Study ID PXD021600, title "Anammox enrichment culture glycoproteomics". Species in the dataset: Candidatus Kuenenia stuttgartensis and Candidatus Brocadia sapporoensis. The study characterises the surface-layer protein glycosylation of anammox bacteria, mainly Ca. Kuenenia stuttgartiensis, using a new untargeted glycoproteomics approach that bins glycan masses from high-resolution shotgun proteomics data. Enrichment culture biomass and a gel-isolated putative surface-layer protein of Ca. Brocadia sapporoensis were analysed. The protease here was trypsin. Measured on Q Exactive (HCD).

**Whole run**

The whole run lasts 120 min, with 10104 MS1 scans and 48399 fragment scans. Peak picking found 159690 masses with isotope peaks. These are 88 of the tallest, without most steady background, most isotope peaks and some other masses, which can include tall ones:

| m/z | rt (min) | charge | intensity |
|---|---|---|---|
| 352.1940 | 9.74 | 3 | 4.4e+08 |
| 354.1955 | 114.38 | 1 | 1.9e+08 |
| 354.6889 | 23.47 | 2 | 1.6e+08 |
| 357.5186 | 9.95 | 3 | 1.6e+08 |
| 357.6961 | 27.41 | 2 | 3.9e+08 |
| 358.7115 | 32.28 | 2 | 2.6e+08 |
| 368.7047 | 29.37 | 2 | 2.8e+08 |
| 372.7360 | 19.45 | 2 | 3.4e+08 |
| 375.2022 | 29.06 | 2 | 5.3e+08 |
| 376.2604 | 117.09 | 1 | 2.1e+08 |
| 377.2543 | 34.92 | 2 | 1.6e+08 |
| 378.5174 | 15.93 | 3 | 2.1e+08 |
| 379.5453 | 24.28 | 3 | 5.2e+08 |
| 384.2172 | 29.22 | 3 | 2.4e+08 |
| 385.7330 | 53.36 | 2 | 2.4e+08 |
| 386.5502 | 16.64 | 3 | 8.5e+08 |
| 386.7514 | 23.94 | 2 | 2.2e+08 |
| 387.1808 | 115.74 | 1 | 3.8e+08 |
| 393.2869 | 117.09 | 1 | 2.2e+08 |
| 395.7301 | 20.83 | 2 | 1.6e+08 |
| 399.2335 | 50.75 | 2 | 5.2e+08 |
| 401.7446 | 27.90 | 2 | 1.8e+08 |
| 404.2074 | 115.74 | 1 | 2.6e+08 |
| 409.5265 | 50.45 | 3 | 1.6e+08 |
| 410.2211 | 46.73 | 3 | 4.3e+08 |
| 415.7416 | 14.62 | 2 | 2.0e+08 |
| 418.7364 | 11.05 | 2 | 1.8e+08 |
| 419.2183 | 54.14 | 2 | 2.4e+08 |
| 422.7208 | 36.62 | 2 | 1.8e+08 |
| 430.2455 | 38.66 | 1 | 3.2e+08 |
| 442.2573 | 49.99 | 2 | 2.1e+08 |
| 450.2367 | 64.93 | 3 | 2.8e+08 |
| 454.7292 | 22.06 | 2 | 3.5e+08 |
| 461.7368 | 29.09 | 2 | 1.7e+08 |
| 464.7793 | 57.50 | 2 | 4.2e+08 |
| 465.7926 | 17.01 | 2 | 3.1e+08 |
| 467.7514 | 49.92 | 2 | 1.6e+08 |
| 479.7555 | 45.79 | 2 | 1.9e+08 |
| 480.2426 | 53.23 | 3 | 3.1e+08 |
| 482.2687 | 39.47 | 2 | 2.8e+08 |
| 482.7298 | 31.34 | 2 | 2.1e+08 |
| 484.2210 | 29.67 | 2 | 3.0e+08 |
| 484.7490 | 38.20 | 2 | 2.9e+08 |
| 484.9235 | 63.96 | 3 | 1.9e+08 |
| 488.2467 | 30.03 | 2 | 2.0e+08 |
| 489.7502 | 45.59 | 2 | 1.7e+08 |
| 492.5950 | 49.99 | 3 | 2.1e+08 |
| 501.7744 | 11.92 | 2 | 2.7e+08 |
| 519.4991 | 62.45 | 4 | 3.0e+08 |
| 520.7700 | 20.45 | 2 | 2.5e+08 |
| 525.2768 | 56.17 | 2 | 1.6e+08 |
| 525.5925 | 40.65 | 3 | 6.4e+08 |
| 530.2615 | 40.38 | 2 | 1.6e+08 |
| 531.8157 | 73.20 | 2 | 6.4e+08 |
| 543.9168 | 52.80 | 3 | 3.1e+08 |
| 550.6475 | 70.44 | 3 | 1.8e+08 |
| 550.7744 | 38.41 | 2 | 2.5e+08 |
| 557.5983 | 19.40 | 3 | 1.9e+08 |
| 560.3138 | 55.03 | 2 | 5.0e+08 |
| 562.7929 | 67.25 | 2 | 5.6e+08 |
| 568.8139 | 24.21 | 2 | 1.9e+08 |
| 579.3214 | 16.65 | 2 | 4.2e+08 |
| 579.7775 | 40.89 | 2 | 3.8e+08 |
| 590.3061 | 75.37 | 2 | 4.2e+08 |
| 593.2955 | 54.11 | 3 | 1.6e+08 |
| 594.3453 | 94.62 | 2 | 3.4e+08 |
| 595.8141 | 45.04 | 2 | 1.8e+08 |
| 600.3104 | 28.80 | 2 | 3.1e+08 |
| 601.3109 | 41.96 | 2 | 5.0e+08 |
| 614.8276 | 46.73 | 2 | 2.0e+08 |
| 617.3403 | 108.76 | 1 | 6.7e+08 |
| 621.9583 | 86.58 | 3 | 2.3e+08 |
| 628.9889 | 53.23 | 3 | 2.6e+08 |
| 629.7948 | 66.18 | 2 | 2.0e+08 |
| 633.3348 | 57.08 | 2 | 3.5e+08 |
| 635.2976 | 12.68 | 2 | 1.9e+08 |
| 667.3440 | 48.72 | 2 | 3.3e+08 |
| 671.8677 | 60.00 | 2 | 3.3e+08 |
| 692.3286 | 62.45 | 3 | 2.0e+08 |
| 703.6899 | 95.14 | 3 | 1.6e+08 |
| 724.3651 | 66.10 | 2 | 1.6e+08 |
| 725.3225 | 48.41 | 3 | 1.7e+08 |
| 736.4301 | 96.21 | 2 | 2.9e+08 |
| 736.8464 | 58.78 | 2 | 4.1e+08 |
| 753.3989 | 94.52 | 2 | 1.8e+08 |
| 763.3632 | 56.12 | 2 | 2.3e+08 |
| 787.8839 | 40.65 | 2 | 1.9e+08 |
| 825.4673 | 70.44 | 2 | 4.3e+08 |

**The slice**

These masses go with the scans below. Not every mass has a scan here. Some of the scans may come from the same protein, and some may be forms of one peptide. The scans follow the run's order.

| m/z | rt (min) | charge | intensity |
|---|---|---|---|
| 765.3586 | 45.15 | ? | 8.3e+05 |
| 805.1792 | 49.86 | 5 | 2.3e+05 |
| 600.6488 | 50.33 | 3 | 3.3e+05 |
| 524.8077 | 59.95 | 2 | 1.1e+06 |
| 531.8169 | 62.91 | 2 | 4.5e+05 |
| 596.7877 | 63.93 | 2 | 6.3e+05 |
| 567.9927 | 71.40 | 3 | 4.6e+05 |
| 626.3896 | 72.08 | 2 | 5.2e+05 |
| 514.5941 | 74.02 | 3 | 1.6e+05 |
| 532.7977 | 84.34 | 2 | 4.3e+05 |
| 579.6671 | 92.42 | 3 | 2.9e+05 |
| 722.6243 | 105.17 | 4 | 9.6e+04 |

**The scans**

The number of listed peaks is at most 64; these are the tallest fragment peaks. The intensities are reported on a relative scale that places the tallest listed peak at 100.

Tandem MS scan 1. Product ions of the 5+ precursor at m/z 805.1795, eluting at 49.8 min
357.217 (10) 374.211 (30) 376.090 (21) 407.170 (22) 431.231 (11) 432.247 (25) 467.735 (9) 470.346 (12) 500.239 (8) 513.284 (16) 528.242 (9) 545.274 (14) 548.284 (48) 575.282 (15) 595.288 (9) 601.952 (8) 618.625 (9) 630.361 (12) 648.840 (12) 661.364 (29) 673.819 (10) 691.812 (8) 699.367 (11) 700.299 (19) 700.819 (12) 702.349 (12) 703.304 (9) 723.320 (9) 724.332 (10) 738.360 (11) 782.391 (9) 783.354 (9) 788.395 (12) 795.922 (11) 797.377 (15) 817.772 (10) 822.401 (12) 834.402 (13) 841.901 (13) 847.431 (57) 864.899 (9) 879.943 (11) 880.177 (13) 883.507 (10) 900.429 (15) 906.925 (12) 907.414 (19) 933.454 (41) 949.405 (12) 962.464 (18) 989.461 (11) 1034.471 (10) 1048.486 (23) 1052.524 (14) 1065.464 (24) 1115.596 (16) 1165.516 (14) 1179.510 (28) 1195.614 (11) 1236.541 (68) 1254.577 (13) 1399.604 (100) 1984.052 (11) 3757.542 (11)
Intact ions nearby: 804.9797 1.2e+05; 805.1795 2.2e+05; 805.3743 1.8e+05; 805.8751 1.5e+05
Peak annotations: no assignments
Best candidate: no peptide assigned

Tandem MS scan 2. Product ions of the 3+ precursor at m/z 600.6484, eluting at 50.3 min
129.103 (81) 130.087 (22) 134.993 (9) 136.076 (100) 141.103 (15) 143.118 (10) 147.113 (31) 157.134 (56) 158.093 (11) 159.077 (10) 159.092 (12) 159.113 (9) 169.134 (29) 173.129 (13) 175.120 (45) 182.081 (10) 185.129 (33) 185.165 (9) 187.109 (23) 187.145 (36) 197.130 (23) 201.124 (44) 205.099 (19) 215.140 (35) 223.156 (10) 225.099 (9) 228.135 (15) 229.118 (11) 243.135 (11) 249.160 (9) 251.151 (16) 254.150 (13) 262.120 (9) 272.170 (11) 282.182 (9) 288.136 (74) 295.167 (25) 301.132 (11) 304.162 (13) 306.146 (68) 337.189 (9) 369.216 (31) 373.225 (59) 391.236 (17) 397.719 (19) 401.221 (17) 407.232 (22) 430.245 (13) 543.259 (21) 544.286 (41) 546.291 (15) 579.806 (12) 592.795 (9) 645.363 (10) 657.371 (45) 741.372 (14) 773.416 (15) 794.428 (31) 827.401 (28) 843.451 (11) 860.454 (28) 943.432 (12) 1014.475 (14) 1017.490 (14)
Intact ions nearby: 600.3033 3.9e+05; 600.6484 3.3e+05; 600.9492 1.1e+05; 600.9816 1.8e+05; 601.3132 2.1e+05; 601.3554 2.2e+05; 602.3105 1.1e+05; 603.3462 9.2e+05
Peak annotations:
ion	m/z
y1-NH3	158.093
y1	175.120
y2	304.162
y4	546.291
y5	645.363
y7	773.416
b7	827.401
y8	860.454
Best candidate: QRLEGQDISGAVIEER
Confidence in the match: 90%

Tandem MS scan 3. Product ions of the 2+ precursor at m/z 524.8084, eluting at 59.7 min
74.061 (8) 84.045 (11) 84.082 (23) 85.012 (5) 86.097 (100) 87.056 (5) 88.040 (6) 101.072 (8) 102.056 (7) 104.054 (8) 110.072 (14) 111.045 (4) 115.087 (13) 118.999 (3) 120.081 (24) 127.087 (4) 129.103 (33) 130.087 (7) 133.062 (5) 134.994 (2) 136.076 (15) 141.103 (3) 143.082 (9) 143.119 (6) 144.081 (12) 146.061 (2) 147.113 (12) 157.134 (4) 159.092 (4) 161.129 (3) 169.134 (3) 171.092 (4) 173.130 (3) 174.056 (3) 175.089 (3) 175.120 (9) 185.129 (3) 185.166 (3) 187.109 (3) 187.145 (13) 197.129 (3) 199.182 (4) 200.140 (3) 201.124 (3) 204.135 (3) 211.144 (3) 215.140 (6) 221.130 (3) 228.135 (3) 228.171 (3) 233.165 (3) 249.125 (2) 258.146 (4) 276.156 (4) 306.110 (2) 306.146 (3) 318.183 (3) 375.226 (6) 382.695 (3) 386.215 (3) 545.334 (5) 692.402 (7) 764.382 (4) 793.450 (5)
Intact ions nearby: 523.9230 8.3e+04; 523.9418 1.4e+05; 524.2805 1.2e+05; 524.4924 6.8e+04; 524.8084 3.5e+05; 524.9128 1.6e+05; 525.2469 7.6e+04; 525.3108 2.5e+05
Peak annotations:
ion	m/z
immonium T	74.061
immonium E-H2O	84.045
immonium K-NH3	84.082
immonium L/I	86.097
immonium E	102.056
a2	115.087
immonium F	120.081
y1-H2O	129.103
y1-NH3	130.087
b2	143.082
y1	147.113
int AL-CO	157.134
int AL	185.129
int LT-CO	187.145
int LT-H2O	197.129
int LT	215.140
int TF-CO	221.130
a3	228.171
int TF	249.125
y2-H2O	258.146
y2	276.156
int TFG	306.146
int FGI	318.183
y3	375.226
y5	545.334
y6	692.402
y7	793.450
Best candidate: AALTFGIVEK
Confidence in the match: 99%

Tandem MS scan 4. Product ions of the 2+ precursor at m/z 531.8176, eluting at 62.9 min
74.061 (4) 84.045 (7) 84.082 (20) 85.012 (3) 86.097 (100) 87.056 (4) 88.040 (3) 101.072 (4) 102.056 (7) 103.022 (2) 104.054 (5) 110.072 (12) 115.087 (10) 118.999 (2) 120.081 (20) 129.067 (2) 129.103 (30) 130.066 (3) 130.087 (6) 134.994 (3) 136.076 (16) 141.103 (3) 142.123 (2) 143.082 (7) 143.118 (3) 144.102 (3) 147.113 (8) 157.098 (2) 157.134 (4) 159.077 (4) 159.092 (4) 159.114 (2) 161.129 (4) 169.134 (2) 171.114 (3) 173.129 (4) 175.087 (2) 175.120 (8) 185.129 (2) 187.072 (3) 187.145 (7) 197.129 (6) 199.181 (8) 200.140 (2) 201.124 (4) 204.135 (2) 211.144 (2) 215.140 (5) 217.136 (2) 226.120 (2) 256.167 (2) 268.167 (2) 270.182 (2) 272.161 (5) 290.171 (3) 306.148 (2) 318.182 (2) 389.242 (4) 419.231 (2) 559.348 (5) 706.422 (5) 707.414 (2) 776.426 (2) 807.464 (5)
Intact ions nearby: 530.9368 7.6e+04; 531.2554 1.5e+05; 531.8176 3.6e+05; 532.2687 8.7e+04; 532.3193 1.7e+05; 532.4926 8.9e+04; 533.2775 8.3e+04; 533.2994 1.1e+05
Compared with scan 3, the neutral mass is about 14.02 Da heavier. The peaks in common include that scan's b2 and y1. Moved by the same mass: scan 3's y2 to 290.171, y3 to 389.242, y5 to 559.348, y6 to 706.422, y7 to 807.464.
Peak annotations:
ion	m/z
immonium T	74.061
immonium K-NH3	84.082
immonium L/I	86.097
a2	115.087
immonium F	120.081
y1-H2O	129.103
y1-NH3	130.087
b2	143.082
int GI-CO	143.118
y1	147.113
int AL-CO	157.134
int GI	171.114
int AL	185.129
int LT-CO	187.145
int LT-H2O	197.129
int LT	215.140
b3	256.167
int GIV	270.182
y2-H2O	272.161
y2	290.171
int TFG	306.148
int FGI	318.182
y3	389.242
int LTFG	419.231
y5	559.348
y6	706.422
y7	807.464
Best candidate: AALTFGIVE(me)K
Confidence in the match: 90%

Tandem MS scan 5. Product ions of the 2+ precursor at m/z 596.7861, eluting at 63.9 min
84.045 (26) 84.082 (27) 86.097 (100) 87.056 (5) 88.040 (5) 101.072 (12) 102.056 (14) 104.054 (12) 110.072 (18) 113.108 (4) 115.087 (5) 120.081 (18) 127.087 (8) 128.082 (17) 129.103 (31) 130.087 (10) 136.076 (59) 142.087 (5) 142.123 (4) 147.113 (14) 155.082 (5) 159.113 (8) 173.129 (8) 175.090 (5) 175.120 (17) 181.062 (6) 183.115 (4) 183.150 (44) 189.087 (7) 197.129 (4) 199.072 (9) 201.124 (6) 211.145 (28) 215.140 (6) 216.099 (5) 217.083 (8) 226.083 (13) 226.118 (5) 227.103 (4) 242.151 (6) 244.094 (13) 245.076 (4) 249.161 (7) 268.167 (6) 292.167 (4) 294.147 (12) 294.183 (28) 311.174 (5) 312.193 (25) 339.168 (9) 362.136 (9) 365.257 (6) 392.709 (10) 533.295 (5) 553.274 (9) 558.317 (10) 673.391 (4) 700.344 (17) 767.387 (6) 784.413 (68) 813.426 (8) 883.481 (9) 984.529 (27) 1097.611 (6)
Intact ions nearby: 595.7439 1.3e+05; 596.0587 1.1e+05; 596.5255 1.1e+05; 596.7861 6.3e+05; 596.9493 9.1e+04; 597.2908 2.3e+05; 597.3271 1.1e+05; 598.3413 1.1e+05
Peak annotations:
ion	m/z
immonium L/I	86.097
immonium N	87.056
a1	88.040
immonium F	120.081
immonium Y	136.076
y1	175.120
a2	189.087
b2-H2O	199.072
b2	217.083
b3-H2O	362.136
y4	553.274
y5	700.344
y6	813.426
Best candidate: DTYLFYTNR
Confidence in the match: 99%

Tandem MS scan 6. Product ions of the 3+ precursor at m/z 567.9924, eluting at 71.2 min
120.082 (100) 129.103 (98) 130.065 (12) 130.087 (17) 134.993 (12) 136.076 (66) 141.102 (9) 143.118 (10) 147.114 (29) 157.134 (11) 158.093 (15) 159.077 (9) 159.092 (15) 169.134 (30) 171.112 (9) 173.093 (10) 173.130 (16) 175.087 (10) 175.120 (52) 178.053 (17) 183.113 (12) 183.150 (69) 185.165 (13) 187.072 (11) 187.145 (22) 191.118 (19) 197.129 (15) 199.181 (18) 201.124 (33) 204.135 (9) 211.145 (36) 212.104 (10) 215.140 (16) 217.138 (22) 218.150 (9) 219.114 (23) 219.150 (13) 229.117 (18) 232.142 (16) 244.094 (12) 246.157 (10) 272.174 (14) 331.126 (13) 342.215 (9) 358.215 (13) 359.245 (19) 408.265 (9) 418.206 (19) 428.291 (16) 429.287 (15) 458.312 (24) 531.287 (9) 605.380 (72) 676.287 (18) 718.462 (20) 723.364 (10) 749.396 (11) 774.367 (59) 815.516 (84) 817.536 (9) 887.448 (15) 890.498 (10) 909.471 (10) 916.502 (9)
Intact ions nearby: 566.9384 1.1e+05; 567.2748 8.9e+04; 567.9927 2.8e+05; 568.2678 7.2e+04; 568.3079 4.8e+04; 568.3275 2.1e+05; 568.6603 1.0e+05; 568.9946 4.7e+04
Peak annotations:
ion	m/z
immonium F	120.082
y1-NH3	158.093
y1	175.120
b2-NH3	211.145
y2	246.157
int SQD	331.126
y3-NH3	342.215
int PIF	358.215
y3	359.245
y7^2	408.265
y4	458.312
b5	531.287
y5	605.380
y6	718.462
b7	774.367
y7	815.516
b8	887.448
Best candidate: KVSESQDIPIFVIAR
Confidence in the match: 99%

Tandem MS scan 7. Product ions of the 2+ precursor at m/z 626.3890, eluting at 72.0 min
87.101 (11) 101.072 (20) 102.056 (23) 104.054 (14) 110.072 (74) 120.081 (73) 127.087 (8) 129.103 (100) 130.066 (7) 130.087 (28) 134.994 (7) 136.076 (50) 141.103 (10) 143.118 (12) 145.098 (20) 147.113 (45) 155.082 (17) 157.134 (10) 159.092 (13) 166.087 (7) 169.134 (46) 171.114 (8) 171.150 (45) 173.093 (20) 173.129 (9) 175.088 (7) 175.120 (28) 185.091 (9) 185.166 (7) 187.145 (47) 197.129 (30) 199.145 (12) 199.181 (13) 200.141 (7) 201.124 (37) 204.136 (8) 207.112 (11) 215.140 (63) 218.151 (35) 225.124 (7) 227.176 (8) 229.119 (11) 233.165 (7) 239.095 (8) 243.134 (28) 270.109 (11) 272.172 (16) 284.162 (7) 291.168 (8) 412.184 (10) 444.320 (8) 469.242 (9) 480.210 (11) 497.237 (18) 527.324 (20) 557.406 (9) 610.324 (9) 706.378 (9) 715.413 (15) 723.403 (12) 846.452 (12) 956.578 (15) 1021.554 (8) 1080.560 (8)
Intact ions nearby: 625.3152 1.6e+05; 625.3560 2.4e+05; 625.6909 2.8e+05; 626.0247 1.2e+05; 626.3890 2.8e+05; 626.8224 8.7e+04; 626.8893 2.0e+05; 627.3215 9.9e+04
Peak annotations:
ion	m/z
y1-H2O	129.103
y1-NH3	130.087
y1	147.113
a2	171.150
b2	199.145
y2-H2O	200.141
y2-NH3	201.124
y2	218.151
y4	444.320
y10^2	527.324
y5	557.406
y9	956.578
Best candidate: VVPGDNLILIAK
Confidence in the match: 99%

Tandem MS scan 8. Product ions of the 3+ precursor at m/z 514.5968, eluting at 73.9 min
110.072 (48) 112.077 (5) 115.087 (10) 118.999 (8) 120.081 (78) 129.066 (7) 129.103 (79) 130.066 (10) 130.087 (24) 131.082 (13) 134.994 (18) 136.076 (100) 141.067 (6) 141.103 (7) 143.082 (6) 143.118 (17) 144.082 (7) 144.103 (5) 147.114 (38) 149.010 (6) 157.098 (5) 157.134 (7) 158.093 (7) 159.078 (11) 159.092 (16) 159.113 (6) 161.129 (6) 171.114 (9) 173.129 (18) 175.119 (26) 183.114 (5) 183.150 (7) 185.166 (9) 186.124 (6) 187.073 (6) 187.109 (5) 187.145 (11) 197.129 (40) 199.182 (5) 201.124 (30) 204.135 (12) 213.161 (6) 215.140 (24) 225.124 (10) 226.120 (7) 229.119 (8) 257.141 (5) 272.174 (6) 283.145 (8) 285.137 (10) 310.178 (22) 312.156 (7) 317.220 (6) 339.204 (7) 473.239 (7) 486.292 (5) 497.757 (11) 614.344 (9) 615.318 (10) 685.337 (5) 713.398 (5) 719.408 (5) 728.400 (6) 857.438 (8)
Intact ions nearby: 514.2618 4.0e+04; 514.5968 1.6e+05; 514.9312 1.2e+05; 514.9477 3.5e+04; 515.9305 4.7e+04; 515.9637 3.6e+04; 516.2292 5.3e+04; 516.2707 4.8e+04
Peak annotations:
ion	m/z
immonium H	110.072
int AA-CO	115.087
immonium F	120.081
y1-H2O	129.103
y1-NH3	130.087
int SA-CO	131.082
immonium Y	136.076
int SA-H2O	141.067
int AA	143.082
y1	147.114
int SA	159.078
int LS-CO	173.129
int LS-H2O	183.114
int LS	201.124
a2	215.140
b2-H2O	225.124
int FH-CO	257.141
int FH	285.137
y2	310.178
b3-H2O	312.156
y3	473.239
y8^2	497.757
y5	615.318
b6	685.337
y6	728.400
y7	857.438
Best candidate: ELSAFHEIAAYYK
Confidence in the match: 90%

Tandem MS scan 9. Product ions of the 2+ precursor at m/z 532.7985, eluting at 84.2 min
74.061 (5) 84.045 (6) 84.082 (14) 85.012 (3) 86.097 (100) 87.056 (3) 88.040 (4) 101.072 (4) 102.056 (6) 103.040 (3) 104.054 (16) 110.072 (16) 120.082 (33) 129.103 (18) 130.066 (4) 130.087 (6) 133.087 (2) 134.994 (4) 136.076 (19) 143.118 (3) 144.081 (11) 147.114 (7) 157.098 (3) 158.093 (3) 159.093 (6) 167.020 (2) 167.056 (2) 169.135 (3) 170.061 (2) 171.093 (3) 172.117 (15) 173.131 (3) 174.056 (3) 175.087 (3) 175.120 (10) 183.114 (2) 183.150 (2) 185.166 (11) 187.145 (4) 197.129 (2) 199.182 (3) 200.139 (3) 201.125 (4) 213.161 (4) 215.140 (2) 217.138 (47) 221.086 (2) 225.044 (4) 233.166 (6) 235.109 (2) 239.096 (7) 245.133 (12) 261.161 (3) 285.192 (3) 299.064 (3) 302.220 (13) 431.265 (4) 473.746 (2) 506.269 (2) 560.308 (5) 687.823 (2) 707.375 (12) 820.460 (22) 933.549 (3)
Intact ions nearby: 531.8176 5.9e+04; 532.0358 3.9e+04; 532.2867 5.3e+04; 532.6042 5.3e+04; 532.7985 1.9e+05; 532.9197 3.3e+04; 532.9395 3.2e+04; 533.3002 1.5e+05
Peak annotations:
ion	m/z
immonium E-H2O	84.045
immonium L/I	86.097
immonium E	102.056
immonium M	104.054
immonium F	120.082
y1-NH3	158.093
y1	175.120
a2	217.138
int LF-CO	233.166
b2	245.133
int LF	261.161
y3	431.265
y4	560.308
y5	707.375
y6	820.460
y7	933.549
Best candidate: MILFEE(me)IR
Confidence in the match: 35%
Lower-ranked matches: something else 65%

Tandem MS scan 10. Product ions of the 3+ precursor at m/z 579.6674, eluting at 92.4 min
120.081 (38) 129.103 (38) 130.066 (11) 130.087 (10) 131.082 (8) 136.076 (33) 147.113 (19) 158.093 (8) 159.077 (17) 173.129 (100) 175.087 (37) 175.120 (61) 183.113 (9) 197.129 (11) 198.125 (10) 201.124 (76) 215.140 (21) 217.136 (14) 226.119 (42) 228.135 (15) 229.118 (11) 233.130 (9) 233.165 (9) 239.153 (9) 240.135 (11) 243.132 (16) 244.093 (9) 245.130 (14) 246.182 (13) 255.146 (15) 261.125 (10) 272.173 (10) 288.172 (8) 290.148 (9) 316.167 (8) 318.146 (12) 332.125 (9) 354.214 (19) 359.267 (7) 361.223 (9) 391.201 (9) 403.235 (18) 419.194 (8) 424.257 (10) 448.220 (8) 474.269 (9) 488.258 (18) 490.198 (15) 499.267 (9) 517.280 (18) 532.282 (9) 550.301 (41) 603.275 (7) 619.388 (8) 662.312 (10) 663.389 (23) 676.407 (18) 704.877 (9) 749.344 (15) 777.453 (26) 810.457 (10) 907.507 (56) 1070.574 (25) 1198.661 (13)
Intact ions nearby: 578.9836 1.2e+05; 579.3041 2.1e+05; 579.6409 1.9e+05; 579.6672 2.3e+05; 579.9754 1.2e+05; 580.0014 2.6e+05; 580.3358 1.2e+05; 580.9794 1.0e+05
Peak annotations:
ion	m/z
immonium F	120.081
immonium Y	136.076
y1-NH3	158.093
a2	173.129
y1	175.120
b2-H2O	183.113
int PQ-CO	198.125
b2	201.124
int PF-CO	217.136
int PQ	226.119
int ID	229.118
int YP-CO	233.130
int PF	245.130
int YP	261.125
y2	290.148
int PQK	354.214
y3	403.235
int PQKY	517.280
y4	550.301
y5	663.389
y6	810.457
y7	907.507
y8	1070.574
y9	1198.661
Best candidate: SLLPQKYPFIFIDR
Confidence in the match: 99%

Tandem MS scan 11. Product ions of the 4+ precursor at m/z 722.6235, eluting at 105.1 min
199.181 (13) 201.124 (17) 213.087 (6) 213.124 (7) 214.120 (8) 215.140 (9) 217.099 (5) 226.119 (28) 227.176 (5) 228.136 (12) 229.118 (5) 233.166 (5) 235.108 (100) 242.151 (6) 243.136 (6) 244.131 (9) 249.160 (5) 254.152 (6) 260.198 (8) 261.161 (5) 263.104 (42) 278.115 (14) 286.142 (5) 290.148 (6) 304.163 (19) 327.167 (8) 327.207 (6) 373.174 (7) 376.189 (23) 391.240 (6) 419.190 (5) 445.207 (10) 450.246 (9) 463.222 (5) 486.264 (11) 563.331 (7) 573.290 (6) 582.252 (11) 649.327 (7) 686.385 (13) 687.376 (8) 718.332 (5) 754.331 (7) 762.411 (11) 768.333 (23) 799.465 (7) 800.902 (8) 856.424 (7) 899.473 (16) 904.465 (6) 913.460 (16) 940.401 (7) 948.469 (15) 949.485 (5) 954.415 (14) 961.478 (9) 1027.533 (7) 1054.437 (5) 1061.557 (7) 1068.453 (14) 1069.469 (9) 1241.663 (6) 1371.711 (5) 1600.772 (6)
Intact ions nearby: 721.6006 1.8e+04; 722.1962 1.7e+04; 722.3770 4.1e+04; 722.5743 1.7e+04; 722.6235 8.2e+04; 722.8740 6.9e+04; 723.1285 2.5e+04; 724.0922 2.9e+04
Peak annotations:
ion	m/z
int LS	201.124
int TL	215.140
int PQ	226.119
int ID	229.118
int FL-CO	233.166
a2	235.108
int LQ	242.151
int EL	243.136
int DK	244.131
y2	260.198
int FL	261.161
b2	263.104
int PQT	327.167
int DKE	373.174
b3	376.189
y3	391.240
b4-H2O	445.207
b4	463.222
y5	649.327
y6	762.411
y13^2	800.902
y14-NH3^2	856.424
y7	899.473
y15^2	913.460
b8	948.469
y8	1027.533
b9	1061.557
y10	1241.663
Best candidate: DFLSIDKELPQTEETLQHLEEMLK as its M+1 isotope
Confidence in the match: 99%

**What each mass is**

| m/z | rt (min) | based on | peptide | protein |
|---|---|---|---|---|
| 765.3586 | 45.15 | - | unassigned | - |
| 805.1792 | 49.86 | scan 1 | unassigned | - |
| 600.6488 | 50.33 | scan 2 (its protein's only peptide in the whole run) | QRLEGQDISGAVIEER | Putative membrane protein (Q1PYN5) (rests on one peptide) |
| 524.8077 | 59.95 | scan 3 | AALTFGIVEK | fabZ |
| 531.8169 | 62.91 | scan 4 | AALTFGIVE(me)K | fabZ |
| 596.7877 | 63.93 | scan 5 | DTYLFYTNR | arnT |
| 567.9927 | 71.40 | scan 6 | KVSESQDIPIFVIAR | arnT |
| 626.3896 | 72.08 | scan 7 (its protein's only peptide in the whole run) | VVPGDNLILIAK | fabZ (rests on one peptide) |
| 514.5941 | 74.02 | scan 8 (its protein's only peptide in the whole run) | ELSAFHEIAAYYK | exsB (rests on one peptide) |
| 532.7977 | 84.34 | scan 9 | MILFEE(me)IR (only a guess) | fabZ, if the peptide is right |
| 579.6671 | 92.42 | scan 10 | SLLPQKYPFIFIDR | fabZ |
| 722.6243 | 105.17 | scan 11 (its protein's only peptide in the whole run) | DFLSIDKELPQTEETLQHLEEMLK as its M+1 isotope | Putative membrane protein (Q1PYN5) (rests on one peptide) |

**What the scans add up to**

- Scans 2 and 11: 2 peptides of Putative membrane protein (KsCSTR_10690, Q1PYN5, Kuenenia stuttgartiensis). These scans cover residues 867-890 and 1029-1044 of its 1136 residues.
- Scans 3, 4 and 10: 2 peptides of 3-hydroxyacyl-[acyl-carrier-protein] dehydratase (fabZ, Q1Q2X5, Kuenenia stuttgartiensis). These scans cover residues 9-22 and 136-145 of its 149 residues. Scan 9 may belong here too.
- Scans 5 and 6: 2 peptides of Undecaprenyl phosphate-alpha-4-amino-4-deoxy-L-arabinose arabinosyl transferase (arnT, Q1Q2L4, Kuenenia stuttgartiensis). These scans cover residues 468-476 and 509-523 of its 539 residues.